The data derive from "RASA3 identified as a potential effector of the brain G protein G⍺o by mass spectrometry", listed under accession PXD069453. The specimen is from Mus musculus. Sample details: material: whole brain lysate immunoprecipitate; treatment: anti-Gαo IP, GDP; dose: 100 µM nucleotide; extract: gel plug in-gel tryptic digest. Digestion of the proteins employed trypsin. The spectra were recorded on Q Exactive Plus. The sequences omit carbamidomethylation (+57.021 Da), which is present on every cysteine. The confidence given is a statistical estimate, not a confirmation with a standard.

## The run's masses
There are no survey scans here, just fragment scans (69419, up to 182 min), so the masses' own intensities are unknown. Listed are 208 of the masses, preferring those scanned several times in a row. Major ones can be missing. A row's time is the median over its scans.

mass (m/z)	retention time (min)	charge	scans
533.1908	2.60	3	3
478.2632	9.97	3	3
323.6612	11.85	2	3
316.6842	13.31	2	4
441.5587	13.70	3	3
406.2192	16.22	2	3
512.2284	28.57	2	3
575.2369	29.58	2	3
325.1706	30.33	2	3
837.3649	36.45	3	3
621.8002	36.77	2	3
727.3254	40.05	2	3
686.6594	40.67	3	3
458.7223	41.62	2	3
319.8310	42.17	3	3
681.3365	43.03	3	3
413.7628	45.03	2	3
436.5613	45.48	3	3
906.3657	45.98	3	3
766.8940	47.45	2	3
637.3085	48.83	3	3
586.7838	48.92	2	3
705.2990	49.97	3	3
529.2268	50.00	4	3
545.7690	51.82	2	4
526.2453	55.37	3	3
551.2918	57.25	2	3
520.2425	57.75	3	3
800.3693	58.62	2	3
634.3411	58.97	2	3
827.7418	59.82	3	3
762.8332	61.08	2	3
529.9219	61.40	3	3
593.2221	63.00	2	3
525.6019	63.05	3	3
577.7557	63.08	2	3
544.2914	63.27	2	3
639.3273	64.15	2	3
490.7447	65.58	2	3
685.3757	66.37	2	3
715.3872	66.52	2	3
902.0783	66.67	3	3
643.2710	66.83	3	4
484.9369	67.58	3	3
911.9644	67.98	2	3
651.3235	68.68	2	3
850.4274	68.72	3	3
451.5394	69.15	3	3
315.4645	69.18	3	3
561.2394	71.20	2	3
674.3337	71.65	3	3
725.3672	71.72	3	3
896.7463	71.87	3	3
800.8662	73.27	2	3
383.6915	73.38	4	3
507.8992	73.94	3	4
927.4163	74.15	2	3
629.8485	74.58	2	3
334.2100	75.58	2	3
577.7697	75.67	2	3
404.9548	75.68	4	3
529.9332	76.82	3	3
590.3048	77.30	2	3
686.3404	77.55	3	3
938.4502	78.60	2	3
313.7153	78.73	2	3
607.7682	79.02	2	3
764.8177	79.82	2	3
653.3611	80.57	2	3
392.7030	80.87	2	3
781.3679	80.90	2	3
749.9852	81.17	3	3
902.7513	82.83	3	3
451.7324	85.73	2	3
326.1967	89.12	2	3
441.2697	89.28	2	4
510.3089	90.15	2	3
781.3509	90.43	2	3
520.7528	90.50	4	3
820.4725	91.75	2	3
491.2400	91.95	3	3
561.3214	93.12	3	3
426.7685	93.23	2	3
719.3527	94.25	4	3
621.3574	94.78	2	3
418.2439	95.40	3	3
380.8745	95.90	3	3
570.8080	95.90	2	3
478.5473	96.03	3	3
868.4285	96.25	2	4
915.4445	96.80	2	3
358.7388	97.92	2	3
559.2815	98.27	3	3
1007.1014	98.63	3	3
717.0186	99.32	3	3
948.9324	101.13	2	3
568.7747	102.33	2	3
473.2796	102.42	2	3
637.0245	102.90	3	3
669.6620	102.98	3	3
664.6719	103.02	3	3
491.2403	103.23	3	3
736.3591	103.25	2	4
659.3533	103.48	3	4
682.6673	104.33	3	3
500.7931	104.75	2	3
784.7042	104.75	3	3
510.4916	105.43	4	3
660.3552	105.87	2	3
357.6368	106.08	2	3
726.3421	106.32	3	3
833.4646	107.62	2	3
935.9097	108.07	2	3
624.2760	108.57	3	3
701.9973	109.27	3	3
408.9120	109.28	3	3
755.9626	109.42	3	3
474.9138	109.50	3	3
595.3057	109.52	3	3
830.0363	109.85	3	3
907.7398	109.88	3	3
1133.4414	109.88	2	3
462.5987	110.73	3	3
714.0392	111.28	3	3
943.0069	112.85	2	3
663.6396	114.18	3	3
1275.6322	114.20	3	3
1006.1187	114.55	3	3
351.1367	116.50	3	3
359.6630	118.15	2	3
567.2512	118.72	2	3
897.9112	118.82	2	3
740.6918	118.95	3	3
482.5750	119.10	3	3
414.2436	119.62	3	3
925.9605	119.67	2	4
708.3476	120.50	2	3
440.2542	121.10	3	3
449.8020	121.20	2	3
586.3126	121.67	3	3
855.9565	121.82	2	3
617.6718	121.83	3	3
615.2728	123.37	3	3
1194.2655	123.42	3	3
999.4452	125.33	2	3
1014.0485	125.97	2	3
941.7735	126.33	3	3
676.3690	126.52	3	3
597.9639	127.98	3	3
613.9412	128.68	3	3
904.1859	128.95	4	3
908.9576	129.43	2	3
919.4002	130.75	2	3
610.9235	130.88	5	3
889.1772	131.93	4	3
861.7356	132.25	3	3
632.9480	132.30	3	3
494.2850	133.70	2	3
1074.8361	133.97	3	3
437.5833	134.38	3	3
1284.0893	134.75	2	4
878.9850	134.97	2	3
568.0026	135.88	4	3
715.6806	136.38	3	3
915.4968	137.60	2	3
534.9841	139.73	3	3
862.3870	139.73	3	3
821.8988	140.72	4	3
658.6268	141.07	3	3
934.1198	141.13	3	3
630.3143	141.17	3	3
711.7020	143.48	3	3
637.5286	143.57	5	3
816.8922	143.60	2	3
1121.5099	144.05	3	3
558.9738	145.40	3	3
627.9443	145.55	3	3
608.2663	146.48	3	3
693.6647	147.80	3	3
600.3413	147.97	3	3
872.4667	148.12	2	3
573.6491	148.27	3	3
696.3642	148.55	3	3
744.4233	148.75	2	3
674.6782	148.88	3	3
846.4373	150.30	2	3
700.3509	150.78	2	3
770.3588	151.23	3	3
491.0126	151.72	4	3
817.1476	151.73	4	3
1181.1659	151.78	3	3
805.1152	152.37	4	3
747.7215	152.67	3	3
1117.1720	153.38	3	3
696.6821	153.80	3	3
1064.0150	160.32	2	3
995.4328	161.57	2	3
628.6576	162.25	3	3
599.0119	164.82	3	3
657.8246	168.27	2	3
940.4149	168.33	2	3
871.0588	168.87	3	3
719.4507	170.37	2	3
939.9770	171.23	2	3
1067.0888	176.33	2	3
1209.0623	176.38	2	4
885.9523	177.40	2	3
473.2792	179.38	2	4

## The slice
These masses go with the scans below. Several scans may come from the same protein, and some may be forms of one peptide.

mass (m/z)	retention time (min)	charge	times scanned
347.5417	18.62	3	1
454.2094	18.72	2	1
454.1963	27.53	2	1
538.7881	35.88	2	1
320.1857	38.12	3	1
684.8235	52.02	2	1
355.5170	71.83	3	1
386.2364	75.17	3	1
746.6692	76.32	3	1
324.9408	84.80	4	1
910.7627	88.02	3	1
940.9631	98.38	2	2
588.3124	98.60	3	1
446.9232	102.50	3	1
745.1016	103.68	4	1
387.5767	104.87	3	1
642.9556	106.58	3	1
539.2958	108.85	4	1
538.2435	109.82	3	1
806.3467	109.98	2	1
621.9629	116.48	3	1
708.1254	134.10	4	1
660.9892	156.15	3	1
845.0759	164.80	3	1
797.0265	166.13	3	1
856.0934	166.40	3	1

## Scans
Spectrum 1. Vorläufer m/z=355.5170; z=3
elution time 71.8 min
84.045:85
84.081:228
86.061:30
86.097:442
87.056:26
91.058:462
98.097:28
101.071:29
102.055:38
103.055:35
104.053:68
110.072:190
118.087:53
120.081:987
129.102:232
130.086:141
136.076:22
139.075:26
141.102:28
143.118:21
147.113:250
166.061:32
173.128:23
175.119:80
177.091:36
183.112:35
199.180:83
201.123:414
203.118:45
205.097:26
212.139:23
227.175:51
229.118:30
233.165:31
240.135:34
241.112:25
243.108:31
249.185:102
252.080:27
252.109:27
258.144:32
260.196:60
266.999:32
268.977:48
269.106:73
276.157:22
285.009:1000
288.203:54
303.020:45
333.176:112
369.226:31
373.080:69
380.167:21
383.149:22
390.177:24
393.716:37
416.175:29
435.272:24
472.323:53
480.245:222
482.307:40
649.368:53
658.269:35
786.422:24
Matches:
* FMHNQFLK	0.99
Fragment annotation: 84.045 [imm(Q-NH3)], 84.081 [imm(K-NH3)], 86.097 [imm(L/I)], 87.056 [imm(N)], 101.071 [imm(Q)], 104.053 [imm(M)], 110.072 [imm(H)], 120.081 [imm(F)], 129.102 [y1-H2O], 130.086 [y1-NH3], 147.113 [y1], 260.196 [y2], 380.167 [int HNQ], 383.149 [int MHN], 390.177 [int NQF], 393.716 [y6++], 416.175 [b3], 649.368 [y5], 658.269 [b5], 786.422 [y6]

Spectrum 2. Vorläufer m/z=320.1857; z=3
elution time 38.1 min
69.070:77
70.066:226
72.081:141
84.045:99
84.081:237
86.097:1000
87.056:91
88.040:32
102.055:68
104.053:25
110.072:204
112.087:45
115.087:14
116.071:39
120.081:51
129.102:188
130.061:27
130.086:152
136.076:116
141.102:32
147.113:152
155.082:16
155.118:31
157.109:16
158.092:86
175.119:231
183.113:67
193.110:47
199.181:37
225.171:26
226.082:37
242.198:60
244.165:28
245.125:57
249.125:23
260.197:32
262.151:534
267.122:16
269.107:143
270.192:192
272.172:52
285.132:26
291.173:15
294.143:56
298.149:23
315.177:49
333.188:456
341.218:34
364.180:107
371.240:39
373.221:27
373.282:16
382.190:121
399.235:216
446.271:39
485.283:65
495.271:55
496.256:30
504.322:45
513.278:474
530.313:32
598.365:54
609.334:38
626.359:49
Matches:
* RLENLASR	0.99
Fragment annotation: 84.045 [imm(E-H2O)], 86.097 [imm(L/I)], 87.056 [imm(N)], 102.055 [imm(E)], 112.087 [imm(R-NH3)], 157.109 [y1-H2O], 158.092 [y1-NH3], 175.119 [y1], 242.198 [a2], 245.125 [y2-NH3], 262.151 [y2], 270.192 [b2], 315.177 [y3-H2O], 333.188 [y3], 371.240 [a3], 399.235 [b3], 446.271 [y4], 485.283 [a4], 495.271 [b4-H2O], 496.256 [b4-NH3], 513.278 [b4], 598.365 [a5], 609.334 [b5-NH3], 626.359 [b5]

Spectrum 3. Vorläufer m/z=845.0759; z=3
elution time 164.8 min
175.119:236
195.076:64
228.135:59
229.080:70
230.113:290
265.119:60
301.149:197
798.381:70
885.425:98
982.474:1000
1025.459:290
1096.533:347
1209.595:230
Matches:
* TQAVEYFGEWILNPSNYAFQR	0.90
Fragment annotation: 175.119 [y1], 228.135 [int LN], 230.113 [b2], 301.149 [b3], 798.381 [y6], 885.425 [y7], 982.474 [y8], 1025.459 [b9], 1096.533 [y9], 1209.595 [y10]

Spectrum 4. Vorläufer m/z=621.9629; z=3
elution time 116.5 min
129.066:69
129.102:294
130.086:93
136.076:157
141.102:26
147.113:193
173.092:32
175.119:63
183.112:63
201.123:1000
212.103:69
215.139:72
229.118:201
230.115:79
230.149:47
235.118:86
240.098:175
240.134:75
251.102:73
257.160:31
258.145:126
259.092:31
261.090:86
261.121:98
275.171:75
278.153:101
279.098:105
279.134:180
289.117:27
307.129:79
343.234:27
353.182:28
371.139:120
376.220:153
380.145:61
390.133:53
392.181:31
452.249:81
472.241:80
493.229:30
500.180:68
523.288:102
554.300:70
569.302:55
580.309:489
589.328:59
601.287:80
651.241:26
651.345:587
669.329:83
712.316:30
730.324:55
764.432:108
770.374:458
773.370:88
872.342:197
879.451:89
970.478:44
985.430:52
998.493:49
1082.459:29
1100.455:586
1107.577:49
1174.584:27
Matches:
* [Gln->pyro-Glu]-QQMEEKDLDIAGFTQK	0.99
Fragment annotation: 129.066 [int AG], 129.102 [y1-H2O], 130.086 [y1-NH3], 147.113 [y1], 201.123 [int DL-CO], 212.103 [a2], 229.118 [int DL], 230.115 [int TQ], 240.098 [b2], 257.160 [y2-H2O], 258.145 [y2-NH3], 259.092 [int EE], 261.090 [int ME], 275.171 [y2], 371.139 [b3], 376.220 [y3], 390.133 [int MEE], 472.241 [int KDLD], 500.180 [b4], 523.288 [y4], 580.309 [y5], 651.345 [y6], 764.432 [y7], 872.342 [b7], 879.451 [y8], 985.430 [b8], 1100.455 [b9], 1107.577 [y10]

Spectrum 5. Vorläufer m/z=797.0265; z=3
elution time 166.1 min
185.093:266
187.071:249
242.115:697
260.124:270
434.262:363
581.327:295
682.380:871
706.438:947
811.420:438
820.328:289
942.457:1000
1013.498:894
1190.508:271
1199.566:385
Matches:
* DKGSMWDQLEDAAMETFSLSK	0.90
Fragment annotation: 187.071 [int DA], 434.262 [y4], 581.327 [y5], 682.380 [y6], 811.420 [y7], 820.328 [b7], 942.457 [y8], 1013.498 [y9], 1190.508 [b10], 1199.566 [y11]

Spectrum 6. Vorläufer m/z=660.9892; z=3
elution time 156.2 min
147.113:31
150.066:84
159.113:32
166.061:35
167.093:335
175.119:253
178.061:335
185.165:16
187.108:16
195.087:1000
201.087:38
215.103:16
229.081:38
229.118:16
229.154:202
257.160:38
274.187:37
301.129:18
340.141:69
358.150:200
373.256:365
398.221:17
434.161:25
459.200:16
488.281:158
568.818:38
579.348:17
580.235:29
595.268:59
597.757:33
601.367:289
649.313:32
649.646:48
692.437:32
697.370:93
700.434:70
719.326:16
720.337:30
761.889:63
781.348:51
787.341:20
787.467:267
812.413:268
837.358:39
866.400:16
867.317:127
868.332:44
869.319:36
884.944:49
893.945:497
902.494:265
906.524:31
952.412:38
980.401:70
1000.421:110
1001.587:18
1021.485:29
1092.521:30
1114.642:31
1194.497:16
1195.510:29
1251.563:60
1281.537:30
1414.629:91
Matches: no reliable match

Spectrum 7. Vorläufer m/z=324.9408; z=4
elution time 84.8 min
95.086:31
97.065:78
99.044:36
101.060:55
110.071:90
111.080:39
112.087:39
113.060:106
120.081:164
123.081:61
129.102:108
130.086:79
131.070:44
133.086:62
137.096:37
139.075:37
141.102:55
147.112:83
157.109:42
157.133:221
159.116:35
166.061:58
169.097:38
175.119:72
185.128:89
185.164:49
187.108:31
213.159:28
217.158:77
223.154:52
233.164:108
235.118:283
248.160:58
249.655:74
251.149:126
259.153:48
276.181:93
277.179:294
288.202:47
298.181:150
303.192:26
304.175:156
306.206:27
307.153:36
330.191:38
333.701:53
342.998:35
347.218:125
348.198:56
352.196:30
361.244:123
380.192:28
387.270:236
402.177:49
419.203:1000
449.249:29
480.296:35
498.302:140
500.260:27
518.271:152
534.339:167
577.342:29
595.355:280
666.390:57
Matches:
* RFDVLAPHLTK	0.99
Fragment annotation: 110.071 [imm(H)], 112.087 [imm(R-NH3)], 120.081 [imm(F)], 129.102 [y1-H2O], 130.086 [y1-NH3], 141.102 [int AP-CO], 147.112 [y1], 157.133 [int LA-CO], 169.097 [int AP], 185.128 [int LA], 185.164 [int VL-CO], 213.159 [int VL], 223.154 [int HL-CO], 235.118 [int PH], 248.160 [y2], 249.655 [y4++], 251.149 [int HL], 276.181 [a2], 298.181 [y5++], 304.175 [b2], 333.701 [y6++], 352.196 [int HLT], 361.244 [y3], 402.177 [b3-NH3], 419.203 [b3], 449.249 [int PHLT], 480.296 [y4-H2O], 498.302 [y4], 500.260 [b4-H2O], 518.271 [b4], 577.342 [y5-H2O], 595.355 [y5], 666.390 [y6]

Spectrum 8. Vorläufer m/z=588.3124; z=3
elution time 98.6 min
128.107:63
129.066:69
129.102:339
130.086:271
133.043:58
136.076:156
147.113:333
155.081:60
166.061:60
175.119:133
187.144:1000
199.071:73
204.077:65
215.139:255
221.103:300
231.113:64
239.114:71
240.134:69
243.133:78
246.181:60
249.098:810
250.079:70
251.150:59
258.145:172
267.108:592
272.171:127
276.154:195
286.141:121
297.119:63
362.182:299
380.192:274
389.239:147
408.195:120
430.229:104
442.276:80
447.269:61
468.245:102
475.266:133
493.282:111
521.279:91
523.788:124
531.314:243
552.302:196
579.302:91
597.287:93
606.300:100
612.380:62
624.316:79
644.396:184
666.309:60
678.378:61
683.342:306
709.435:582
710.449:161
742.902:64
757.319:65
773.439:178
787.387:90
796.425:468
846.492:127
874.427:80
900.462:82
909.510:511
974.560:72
Matches:
* TLEGQLM[Oxidation]QHPGLGIPR	0.99
Fragment annotation: 175.119 [y1], 187.144 [a2], 215.139 [b2], 272.171 [y2], 442.276 [y4], 612.380 [y6], 709.435 [y7], 846.492 [y8], 974.560 [y9]

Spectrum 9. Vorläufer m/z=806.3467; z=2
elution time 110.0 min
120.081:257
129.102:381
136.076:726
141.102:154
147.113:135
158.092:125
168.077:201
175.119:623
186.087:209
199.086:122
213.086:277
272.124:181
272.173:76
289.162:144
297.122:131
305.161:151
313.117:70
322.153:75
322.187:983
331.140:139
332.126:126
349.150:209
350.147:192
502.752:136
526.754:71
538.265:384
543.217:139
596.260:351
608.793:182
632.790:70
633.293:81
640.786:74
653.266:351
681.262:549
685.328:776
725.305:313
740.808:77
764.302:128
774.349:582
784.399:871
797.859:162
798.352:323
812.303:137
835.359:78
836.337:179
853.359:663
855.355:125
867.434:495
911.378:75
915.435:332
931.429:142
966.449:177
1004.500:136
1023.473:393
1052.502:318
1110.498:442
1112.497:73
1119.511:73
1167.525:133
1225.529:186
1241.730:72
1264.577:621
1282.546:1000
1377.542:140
Matches:
* [Gln->pyro-Glu]-QGYPDHM[Oxidation]VFSEFR	0.85
* [Gln->pyro-Glu]-QGYP[Oxidation]DHMVFSEFR	0.10
Fragment annotation, assuming the first: 120.081 [imm(F)], 136.076 [imm(Y)], 158.092 [y1-NH3], 175.119 [y1], 305.161 [y2-NH3], 322.187 [y2], 332.126 [b3], 350.147 [int PDH], 538.265 [y4], 608.793 [y10-CH4SO++], 640.786 [y10++], 653.266 [a6], 681.262 [b6], 685.328 [y5], 764.302 [b7-CH4SO], 774.349 [precursor-CH4SO++], 784.399 [y6], 867.434 [y7-CH4SO], 931.429 [y7], 1004.500 [y8-CH4SO]

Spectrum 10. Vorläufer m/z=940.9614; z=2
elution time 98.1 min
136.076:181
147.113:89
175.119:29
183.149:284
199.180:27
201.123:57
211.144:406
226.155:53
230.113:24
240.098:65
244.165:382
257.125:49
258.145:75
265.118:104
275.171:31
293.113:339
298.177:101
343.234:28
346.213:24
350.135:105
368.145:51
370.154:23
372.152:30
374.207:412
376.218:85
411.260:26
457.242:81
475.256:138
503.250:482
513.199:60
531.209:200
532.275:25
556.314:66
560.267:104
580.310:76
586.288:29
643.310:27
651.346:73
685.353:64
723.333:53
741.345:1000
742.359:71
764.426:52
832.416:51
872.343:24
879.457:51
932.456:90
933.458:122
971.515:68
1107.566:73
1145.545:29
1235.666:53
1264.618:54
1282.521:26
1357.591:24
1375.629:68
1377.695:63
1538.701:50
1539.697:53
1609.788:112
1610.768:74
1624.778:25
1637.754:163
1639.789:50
Against scan 4, this peptide measures about 17.04 Da heavier. Recurring here: that scan's y1, y2, y3, y5, y6, y7, y8 and y10.
Matches:
* QQMEEKDLDIAGFTQK	0.90
Fragment annotation: 147.113 [y1], 240.098 [b2-NH3], 257.125 [b2], 258.145 [y2-NH3], 275.171 [y2], 370.154 [b3-H2O], 376.218 [y3], 580.310 [y5], 651.346 [y6], 764.426 [y7], 872.343 [b7-NH3], 879.457 [y8], 932.456 [precursor-NH3++], 1107.566 [y10], 1235.666 [y11], 1624.778 [y14]

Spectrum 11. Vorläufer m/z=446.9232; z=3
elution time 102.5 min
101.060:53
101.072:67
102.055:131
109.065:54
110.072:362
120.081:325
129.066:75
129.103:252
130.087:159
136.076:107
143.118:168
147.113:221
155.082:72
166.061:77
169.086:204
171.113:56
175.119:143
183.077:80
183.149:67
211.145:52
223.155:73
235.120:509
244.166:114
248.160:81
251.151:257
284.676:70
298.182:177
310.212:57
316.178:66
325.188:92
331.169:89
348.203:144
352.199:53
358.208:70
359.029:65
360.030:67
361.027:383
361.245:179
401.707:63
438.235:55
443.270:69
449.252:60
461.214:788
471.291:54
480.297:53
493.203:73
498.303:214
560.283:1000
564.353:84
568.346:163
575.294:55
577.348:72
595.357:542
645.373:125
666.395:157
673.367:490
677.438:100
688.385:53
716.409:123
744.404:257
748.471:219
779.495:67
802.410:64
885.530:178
Relative to scan 7, this peptide measures about 42.01 Da heavier. Recurring here: scan 7's y1, y2, y3, y4, y5, y5++ and y6. Moved by the same mass: scan 7's b3 to 461.214, b4 to 560.283.
Matches:
* [Acetyl]-RFDVLAPHLTK	0.75
* something else	0.25
Fragment annotation: 110.072 [imm(H)], 120.081 [imm(F)], 129.103 [y1-H2O], 130.087 [y1-NH3], 147.113 [y1], 223.155 [int HL-CO], 235.120 [int PH], 248.160 [y2], 251.151 [int HL], 298.182 [y5++], 325.188 [y6-NH3++], 348.203 [int PHL], 352.199 [int HLT], 361.245 [y3], 449.252 [int PHLT], 461.214 [b3], 480.297 [y4-H2O], 498.303 [y4], 560.283 [b4], 577.348 [y5-H2O], 595.357 [y5], 645.373 [a5], 666.395 [y6], 673.367 [b5], 716.409 [a6], 744.404 [b6]

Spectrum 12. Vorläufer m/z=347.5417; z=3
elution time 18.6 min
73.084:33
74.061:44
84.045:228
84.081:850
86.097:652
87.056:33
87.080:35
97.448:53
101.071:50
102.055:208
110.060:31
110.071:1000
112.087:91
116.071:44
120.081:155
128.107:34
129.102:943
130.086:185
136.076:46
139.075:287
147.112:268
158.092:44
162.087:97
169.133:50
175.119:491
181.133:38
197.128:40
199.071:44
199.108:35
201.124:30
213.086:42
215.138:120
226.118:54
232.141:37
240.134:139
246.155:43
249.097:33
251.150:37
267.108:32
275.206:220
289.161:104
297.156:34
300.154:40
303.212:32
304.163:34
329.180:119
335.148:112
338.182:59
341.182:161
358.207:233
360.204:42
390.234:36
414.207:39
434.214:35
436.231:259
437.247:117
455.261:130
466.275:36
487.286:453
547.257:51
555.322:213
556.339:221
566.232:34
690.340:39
Matches:
* KQTPVPDKK	0.99
Fragment annotation: 74.061 [y1++], 84.045 [imm(Q-NH3)], 84.081 [imm(K-NH3)], 101.071 [imm(Q)], 120.081 [b2-H2O++], 129.102 [y1-H2O], 130.086 [y1-NH3], 147.112 [y1], 240.134 [b2-NH3], 275.206 [y2], 341.182 [b3-NH3], 358.207 [b3], 390.234 [y3], 437.247 [b4-H2O], 455.261 [b4], 487.286 [y4]

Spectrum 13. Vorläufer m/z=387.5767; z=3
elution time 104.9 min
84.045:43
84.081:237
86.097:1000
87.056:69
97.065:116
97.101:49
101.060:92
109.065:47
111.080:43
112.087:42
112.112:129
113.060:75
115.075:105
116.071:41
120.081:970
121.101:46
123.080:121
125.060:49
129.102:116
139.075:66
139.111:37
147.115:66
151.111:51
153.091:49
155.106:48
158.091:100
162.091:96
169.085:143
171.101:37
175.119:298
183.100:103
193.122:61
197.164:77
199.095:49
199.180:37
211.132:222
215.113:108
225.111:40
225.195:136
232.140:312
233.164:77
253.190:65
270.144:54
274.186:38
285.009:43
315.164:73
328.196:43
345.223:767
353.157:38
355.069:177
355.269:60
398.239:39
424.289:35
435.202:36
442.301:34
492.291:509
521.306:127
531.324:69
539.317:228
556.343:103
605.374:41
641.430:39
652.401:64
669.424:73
Matches:
* KIISNLFLGR	0.99
Fragment annotation: 84.081 [imm(K-NH3)], 86.097 [imm(L/I)], 87.056 [imm(N)], 112.087 [imm(R-NH3)], 120.081 [imm(F)], 158.091 [y1-NH3], 175.119 [y1], 215.113 [y2-NH3], 232.140 [y2], 315.164 [int ISN], 328.196 [y3-NH3], 345.223 [y3], 355.269 [b3], 424.289 [b4-H2O], 442.301 [b4], 492.291 [y4], 539.317 [b5-NH3], 556.343 [b5], 605.374 [y5], 641.430 [a6], 652.401 [b6-NH3], 669.424 [b6]

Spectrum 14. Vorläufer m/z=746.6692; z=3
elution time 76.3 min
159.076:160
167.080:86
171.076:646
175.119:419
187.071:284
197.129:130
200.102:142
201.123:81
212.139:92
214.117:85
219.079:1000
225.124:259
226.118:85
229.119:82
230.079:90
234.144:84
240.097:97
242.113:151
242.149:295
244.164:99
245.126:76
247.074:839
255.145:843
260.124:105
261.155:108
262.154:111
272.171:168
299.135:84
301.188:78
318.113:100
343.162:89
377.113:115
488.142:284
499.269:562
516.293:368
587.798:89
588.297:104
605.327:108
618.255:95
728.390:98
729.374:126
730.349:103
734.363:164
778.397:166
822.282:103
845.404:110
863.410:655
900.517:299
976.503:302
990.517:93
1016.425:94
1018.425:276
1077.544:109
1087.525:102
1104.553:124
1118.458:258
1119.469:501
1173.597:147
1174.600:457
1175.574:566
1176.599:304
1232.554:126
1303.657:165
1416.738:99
Matches:
* DMAQM[Oxidation]NDLQAQIEESNKEK	0.99
Fragment annotation: 219.079 [a2], 247.074 [b2], 318.113 [b3], 343.162 [int NDL], 377.113 [int M[Oxidation]ND], 588.297 [y10++], 605.327 [y5], 734.363 [y6], 822.282 [b7], 845.404 [y7-H2O], 863.410 [y7], 976.503 [y8], 1087.525 [y9-NH3], 1104.553 [y9], 1175.574 [y10], 1303.657 [y11], 1416.738 [y12]

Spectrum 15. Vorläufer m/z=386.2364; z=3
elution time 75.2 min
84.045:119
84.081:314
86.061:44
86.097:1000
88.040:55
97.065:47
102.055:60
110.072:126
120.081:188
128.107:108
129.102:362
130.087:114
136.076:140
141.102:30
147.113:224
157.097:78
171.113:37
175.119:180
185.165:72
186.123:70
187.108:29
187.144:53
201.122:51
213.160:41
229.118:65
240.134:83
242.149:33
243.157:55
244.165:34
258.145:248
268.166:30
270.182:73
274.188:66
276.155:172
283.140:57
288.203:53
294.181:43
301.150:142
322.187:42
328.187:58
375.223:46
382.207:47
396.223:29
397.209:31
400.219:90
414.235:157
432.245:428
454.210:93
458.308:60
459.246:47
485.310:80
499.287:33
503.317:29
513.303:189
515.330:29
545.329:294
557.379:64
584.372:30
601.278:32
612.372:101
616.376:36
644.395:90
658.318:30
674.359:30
Matches:
* GKDIVVLGVEK	0.99
Fragment annotation: 84.045 [imm(E-H2O)], 84.081 [imm(K-NH3)], 86.097 [imm(L/I)], 88.040 [imm(D)], 102.055 [imm(E)], 129.102 [y1-H2O], 130.087 [y1-NH3], 147.113 [y1], 157.097 [int GV], 171.113 [int LG], 185.165 [int IV-CO], 186.123 [b2], 201.122 [int DI-CO], 213.160 [int IV], 229.118 [int DI], 258.145 [y2-H2O], 270.182 [int VLG], 276.155 [y2], 283.140 [b3-H2O], 301.150 [b3], 328.187 [int DIV], 375.223 [y3], 396.223 [b4-H2O], 397.209 [b4-NH3], 414.235 [b4], 432.245 [y4], 485.310 [a5], 513.303 [b5], 545.329 [y5], 584.372 [a6], 612.372 [b6], 644.395 [y6]

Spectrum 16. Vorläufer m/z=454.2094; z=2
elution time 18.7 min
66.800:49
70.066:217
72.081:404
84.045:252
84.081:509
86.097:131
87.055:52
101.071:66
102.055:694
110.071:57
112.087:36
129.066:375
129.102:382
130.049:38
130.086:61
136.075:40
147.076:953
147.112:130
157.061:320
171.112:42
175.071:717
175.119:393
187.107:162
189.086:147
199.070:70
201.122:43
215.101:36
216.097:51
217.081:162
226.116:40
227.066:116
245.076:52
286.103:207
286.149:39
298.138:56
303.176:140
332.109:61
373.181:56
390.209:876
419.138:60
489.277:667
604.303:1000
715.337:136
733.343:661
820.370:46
Matches:
* SSEDVSQR	0.99
Fragment annotation: 72.081 [imm(V)], 84.045 [imm(E-H2O)], 101.071 [imm(Q)], 102.055 [imm(E)], 112.087 [imm(R-NH3)], 147.076 [a2], 157.061 [b2-H2O], 175.071 [b2], 175.119 [y1], 187.107 [int VS], 189.086 [int SE-CO], 199.070 [int SE-H2O], 215.101 [int DV], 216.097 [int SQ], 217.081 [int SE], 227.066 [int ED-H2O], 245.076 [int ED], 286.103 [b3-H2O], 286.149 [y2-NH3], 303.176 [y2], 332.109 [int SED], 373.181 [y3-NH3], 390.209 [y3], 419.138 [b4], 489.277 [y4], 604.303 [y5], 715.337 [y6-H2O], 733.343 [y6], 820.370 [y7]

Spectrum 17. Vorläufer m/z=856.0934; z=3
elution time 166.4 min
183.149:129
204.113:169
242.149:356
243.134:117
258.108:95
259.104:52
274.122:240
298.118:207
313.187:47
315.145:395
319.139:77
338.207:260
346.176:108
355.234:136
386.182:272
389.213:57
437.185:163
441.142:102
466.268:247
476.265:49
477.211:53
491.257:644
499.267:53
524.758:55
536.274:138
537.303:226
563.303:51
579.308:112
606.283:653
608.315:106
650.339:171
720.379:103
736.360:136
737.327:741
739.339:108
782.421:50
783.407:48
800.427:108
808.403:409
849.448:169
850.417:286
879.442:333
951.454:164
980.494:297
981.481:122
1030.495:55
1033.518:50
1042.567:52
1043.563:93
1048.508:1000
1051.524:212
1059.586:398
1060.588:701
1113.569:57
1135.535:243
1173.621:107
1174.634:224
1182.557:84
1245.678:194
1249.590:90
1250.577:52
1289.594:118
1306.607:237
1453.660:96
Matches:
* WQALSTLLEAFGNSPTIMN[Deamidated]GSATR	0.99
Fragment annotation: 243.134 [int LE], 259.104 [int GNS], 298.118 [b2-NH3], 313.187 [int QAL], 315.145 [b2], 319.139 [int FGN], 386.182 [b3], 491.257 [y5], 499.267 [b4], 524.758 [y10++], 606.283 [y6], 737.327 [y7], 782.421 [b7-H2O], 783.407 [b7-NH3], 800.427 [b7], 850.417 [y8], 951.454 [y9], 1030.495 [y10-H2O], 1042.567 [b9], 1048.508 [y10], 1135.535 [y11], 1249.590 [y12], 1289.594 [y13-NH3], 1306.607 [y13], 1453.660 [y14]

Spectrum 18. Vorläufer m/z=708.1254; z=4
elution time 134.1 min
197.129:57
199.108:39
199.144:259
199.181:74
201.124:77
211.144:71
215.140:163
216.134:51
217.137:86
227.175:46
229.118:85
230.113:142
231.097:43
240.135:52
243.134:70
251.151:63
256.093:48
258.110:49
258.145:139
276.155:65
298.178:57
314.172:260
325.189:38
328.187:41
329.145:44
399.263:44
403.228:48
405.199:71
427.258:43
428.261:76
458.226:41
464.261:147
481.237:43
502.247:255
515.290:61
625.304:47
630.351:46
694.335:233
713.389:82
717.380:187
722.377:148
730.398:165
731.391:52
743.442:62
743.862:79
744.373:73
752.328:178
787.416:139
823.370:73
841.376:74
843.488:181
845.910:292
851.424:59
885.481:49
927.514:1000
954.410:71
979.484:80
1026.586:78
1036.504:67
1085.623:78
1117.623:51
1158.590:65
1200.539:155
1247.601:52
Matches:
* TELHLNHLAENN[Deamidated]VFGIVPLSKPEEK	0.55
* TELHLNHLAEN[Deamidated]NVFGIVPLSKPEEK	0.35
* TELHLN[Deamidated]HLAENNVFGIVPLSKPEEK	0.05
Fragment annotation, assuming the first: 197.129 [int VP], 201.124 [int LS], 211.144 [int PL], 215.140 [int EL-CO], 216.134 [int SK], 231.097 [b2], 243.134 [int EL], 251.151 [int LH], 258.145 [y2-H2O], 276.155 [y2], 298.178 [int PLS], 314.172 [int LAE], 329.145 [int NN[Deamidated]V], 405.199 [y3], 464.261 [y8++], 481.237 [b4], 502.247 [y4], 630.351 [y5], 694.335 [b12++], 713.389 [y13-NH3++], 717.380 [y6], 743.862 [b13++], 845.910 [b15++], 927.514 [y8], 1026.586 [y9], 1158.590 [b10]

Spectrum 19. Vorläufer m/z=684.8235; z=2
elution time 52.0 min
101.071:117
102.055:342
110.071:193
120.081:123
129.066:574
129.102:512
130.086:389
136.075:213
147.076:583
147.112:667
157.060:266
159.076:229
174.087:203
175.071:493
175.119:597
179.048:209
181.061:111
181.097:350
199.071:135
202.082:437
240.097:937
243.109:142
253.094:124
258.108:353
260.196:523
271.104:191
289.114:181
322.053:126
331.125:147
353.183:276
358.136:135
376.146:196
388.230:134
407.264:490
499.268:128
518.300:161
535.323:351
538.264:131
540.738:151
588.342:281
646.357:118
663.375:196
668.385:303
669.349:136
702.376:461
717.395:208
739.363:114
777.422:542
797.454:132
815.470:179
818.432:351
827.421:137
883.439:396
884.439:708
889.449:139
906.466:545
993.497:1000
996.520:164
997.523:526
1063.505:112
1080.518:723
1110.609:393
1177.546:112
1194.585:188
Matches:
* SSNSSENQQFLK	0.99
Fragment annotation: 101.071 [imm(Q)], 102.055 [imm(E)], 120.081 [imm(F)], 129.102 [y1-H2O], 130.086 [y1-NH3], 147.076 [a2], 147.112 [y1], 157.060 [b2-H2O], 174.087 [int SN-CO], 175.071 [b2], 202.082 [int SN], 243.109 [int NQ], 260.196 [y2], 271.104 [b3-H2O], 289.114 [b3], 331.125 [int SEN], 358.136 [b4-H2O], 376.146 [b4], 407.264 [y3], 518.300 [y4-NH3], 535.323 [y4], 646.357 [y5-NH3], 663.375 [y5], 777.422 [y6], 906.466 [y7], 993.497 [y8], 1063.505 [y9-NH3], 1177.546 [y10-NH3]

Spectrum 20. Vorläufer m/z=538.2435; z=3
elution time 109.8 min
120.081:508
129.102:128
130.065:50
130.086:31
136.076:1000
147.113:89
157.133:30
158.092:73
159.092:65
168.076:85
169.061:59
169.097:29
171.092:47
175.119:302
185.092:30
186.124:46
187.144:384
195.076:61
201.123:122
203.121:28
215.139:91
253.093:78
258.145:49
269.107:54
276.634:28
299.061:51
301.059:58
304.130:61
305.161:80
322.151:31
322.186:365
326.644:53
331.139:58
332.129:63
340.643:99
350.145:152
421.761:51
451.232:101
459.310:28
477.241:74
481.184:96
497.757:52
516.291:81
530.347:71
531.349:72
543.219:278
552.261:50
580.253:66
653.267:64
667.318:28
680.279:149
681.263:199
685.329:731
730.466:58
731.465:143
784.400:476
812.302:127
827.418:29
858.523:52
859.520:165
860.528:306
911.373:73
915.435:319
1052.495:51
Compared with scan 9, this peptide measures about 1.03 Da heavier. Recurring here: that scan's y1, y2, y5 and y6.
Matches:
* QGYPDHMVFSEFR	0.99
Fragment annotation: 120.081 [imm(F)], 136.076 [imm(Y)], 158.092 [a2], 168.076 [b2-H2O], 169.061 [b2-NH3], 175.119 [y1], 253.093 [int DH], 269.107 [int HM], 305.161 [y2-NH3], 322.186 [y2], 331.139 [b3-H2O], 340.643 [b6-H2O++], 350.145 [int PDH], 451.232 [y3], 481.184 [int PDHM], 543.219 [b5-H2O], 580.253 [int PDHMV], 667.318 [y5-H2O], 680.279 [b6-H2O], 681.263 [b6-NH3], 685.329 [y5], 784.400 [y6], 812.302 [b7-NH3], 911.373 [b8-NH3], 915.435 [y7], 1052.495 [y8]

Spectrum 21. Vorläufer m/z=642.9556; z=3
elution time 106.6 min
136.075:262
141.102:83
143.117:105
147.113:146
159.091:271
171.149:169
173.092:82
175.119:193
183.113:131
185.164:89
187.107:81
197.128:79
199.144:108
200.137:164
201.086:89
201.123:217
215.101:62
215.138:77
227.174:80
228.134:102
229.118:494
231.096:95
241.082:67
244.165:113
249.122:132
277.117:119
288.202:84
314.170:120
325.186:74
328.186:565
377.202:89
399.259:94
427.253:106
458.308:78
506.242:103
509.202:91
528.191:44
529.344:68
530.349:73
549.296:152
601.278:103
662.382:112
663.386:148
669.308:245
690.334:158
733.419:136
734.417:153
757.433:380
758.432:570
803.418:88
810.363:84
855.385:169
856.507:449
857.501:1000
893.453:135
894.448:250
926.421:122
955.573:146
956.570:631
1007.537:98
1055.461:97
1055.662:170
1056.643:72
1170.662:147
Matches:
* TEEQIAAEEAWYETEK	0.99
Fragment annotation: 136.075 [imm(Y)], 147.113 [y1], 159.091 [imm(W)], 231.096 [b2], 377.202 [y3], 506.242 [y4], 601.278 [b5], 669.308 [y5], 855.385 [y6], 926.421 [y7], 1055.461 [y8]
Likely also present: IDVVVNNAGILR, charge 2, m/z 641.88; its peaks: 175.119 [y1], 229.118 [b2], 288.202 [y2], 328.186 [b3], 427.253 [b4], 458.308 [y4], 529.344 [y5], 757.433 [y7]

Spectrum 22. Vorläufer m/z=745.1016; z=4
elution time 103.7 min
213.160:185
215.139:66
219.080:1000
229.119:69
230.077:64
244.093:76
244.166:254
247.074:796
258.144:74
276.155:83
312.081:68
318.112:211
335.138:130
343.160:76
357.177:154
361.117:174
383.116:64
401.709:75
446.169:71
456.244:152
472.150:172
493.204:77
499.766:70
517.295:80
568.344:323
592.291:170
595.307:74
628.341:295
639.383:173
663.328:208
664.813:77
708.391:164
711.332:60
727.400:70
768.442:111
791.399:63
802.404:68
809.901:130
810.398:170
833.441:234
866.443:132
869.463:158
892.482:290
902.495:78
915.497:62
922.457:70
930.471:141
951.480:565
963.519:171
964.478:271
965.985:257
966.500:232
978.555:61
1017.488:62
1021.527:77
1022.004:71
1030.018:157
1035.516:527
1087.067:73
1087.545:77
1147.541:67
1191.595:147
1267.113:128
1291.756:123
Matches:
* DMAQMNDLQAQIEESNKEKQELQEK	0.90
Fragment annotation: 219.080 [a2], 247.074 [b2], 258.144 [y2-H2O], 276.155 [y2], 318.112 [b3], 343.160 [int NDL], 357.177 [int DLQ], 361.117 [int MND], 446.169 [b4], 517.295 [y4], 809.901 [y13++], 810.398 [y13++ M+1], 866.443 [y14++], 902.495 [y7], 930.471 [y15++], 965.985 [y16++], 1030.018 [y17++]

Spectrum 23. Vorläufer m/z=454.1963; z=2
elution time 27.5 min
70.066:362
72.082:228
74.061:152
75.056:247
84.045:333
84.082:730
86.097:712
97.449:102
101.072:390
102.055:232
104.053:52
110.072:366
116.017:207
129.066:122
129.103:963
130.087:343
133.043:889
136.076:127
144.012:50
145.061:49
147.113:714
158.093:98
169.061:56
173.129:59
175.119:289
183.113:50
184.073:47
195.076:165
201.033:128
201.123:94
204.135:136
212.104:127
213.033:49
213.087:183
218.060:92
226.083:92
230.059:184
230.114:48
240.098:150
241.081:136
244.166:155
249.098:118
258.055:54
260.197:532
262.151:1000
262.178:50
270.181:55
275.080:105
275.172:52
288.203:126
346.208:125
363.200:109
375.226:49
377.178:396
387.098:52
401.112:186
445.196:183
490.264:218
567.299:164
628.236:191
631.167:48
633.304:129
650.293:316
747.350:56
Matches:
* CNEEDLK	0.99
Fragment annotation: 84.045 [imm(E-H2O)], 84.082 [imm(K-NH3)], 86.097 [imm(L/I)], 102.055 [imm(E)], 129.103 [y1-H2O], 130.087 [y1-NH3], 133.043 [a1], 147.113 [y1], 258.055 [b2-NH3], 260.197 [y2], 275.080 [b2], 375.226 [y3], 387.098 [b3-NH3], 445.196 [precursor-H2O++], 631.167 [b5-NH3], 633.304 [y5], 747.350 [y6]

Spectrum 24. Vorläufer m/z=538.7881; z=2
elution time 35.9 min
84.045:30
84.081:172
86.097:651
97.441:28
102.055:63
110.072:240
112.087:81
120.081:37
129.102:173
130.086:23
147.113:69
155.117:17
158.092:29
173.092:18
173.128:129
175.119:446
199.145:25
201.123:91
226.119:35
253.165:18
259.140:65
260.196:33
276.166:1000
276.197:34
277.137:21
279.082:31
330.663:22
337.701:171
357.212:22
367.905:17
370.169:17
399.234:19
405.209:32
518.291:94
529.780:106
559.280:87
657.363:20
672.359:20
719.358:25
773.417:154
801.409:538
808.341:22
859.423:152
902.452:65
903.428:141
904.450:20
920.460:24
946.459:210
Matches:
* LSSDRLETR	0.99
Fragment annotation: 84.045 [imm(E-H2O)], 86.097 [imm(L/I)], 102.055 [imm(E)], 112.087 [imm(R-NH3)], 158.092 [y1-NH3], 173.128 [a2], 175.119 [y1], 201.123 [b2], 259.140 [y2-NH3], 276.166 [y2], 337.701 [y5++], 399.234 [int RLE], 405.209 [y3], 518.291 [y4], 529.780 [precursor-H2O++], 559.280 [b5], 657.363 [y5-NH3], 672.359 [b6], 773.417 [a7], 801.409 [b7], 859.423 [y7-NH3], 902.452 [b8], 946.459 [y8-NH3]

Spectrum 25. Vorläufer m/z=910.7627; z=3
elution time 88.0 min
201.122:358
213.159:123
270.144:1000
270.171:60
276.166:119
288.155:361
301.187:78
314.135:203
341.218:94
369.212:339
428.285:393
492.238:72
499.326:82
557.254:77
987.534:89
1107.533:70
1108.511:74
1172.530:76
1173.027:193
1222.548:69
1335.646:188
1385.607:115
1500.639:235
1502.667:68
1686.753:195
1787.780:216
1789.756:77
Matches:
* SLSVPTDSGVTSVDYDEEQKTSETR	0.90
Fragment annotation: 201.122 [b2], 270.144 [b3-H2O], 276.166 [y2], 288.155 [b3], 314.135 [int PTD], 369.212 [b4-H2O], 492.238 [y4], 557.254 [int PTDSGV], 1107.533 [y9], 1172.530 [y21++], 1173.027 [y21++ M+1], 1222.548 [y10], 1385.607 [y11], 1500.639 [y12], 1686.753 [y14], 1787.780 [y15]

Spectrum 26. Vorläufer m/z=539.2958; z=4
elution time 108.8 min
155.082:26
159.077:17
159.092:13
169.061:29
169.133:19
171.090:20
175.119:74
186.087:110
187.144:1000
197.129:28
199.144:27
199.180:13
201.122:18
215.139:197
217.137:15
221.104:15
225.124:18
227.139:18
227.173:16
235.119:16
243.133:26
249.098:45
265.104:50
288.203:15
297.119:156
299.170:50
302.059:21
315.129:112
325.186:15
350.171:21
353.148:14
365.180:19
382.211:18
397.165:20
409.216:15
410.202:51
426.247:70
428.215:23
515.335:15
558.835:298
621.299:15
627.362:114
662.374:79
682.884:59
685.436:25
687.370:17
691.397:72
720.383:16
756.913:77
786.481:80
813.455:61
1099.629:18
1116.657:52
Matches:
* TLEGQLMQHPGLGIPRPGPR	0.90
Fragment annotation: 155.082 [int PG], 175.119 [y1], 186.087 [int GQ], 187.144 [a2], 197.129 [b2-H2O], 215.139 [b2], 225.124 [int LE-H2O], 227.139 [y6+++], 235.119 [int HP], 243.133 [int LE], 297.119 [int EGQ-H2O], 299.170 [int GQL], 315.129 [int EGQ], 325.186 [int PGLG], 397.165 [int MQH], 409.216 [y4-NH3], 426.247 [y4], 428.215 [int LEGQ], 558.835 [y11++], 627.362 [y12++], 662.374 [y6-NH3], 682.884 [y13-NH3++], 691.397 [y13++], 756.913 [y14++], 813.455 [y15++], 1099.629 [y11-NH3], 1116.657 [y11]

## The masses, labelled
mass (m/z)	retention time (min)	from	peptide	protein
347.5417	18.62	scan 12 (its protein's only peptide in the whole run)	KQTPVPDKK	Kif3a (rests on one peptide)
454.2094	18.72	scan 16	SSEDVSQR	Madd
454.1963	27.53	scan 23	CNEEDLK	Tollip
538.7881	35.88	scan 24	LSSDRLETR	Myo18a
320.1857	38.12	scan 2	RLENLASR	Myo18a
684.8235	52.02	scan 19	SSNSSENQQFLK	Madd
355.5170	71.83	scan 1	FMHNQFLK	Madd
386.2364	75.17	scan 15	GKDIVVLGVEK	Psma7
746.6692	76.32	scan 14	DMAQM[Oxidation]NDLQAQIEESNKEK	Myo18a
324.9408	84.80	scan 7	RFDVLAPHLTK	Myo18a
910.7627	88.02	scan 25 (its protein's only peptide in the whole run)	SLSVPTDSGVTSVDYDEEQKTSETR	Nhsl2 (rests on one peptide)
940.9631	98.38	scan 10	QQMEEKDLDIAGFTQK	Myo18a
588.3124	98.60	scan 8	TLEGQLM[Oxidation]QHPGLGIPR	Myo18a
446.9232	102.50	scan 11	[Acetyl]-RFDVLAPHLTK (uncertain)	Myo18a, if the peptide is right
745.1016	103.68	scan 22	DMAQMNDLQAQIEESNKEKQELQEK	Myo18a
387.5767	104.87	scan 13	KIISNLFLGR	Myo18a
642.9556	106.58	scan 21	TEEQIAAEEAWYETEK	Myo18a
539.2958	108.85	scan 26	TLEGQLMQHPGLGIPRPGPR	Myo18a
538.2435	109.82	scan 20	QGYPDHMVFSEFR	Myo18a
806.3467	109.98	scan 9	[Gln->pyro-Glu]-QGYPDHM[Oxidation]VFSEFR (site uncertain)	Myo18a
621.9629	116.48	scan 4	[Gln->pyro-Glu]-QQMEEKDLDIAGFTQK	Myo18a
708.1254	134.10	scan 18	TELHLNHLAENN[Deamidated]VFGIVPLSKPEEK (site uncertain)	Myo18a
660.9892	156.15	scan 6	unassigned	-
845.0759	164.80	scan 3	TQAVEYFGEWILNPSNYAFQR	Madd
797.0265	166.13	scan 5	DKGSMWDQLEDAAMETFSLSK	Madd
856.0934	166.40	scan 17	WQALSTLLEAFGNSPTIMN[Deamidated]GSATR	Myo18a

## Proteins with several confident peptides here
- Scans 1, 3, 5, 16 and 19: 5 peptides of MAP kinase-activating death domain protein (Madd, Q80U28). These scans cover residues 544-564, 934-945, 1270-1277, 1288-1308 and 1566-1573 of its 1577 residues.
- Scans 2, 4, 7, 8, 9, 10, 13, 14, 17, 18, 20, 21, 22, 24 and 26: 13 peptides of Unconventional myosin-XVIIIa (Myo18a, Q9JMH9). These scans cover residues 171-190, 336-351, 532-555, 611-635, 964-973, 1106-1118, 1120-1130, 1278-1286, 1496-1511, 1768-1792 and 1836-1843 of its 2050 residues. Scan 11 may belong here too.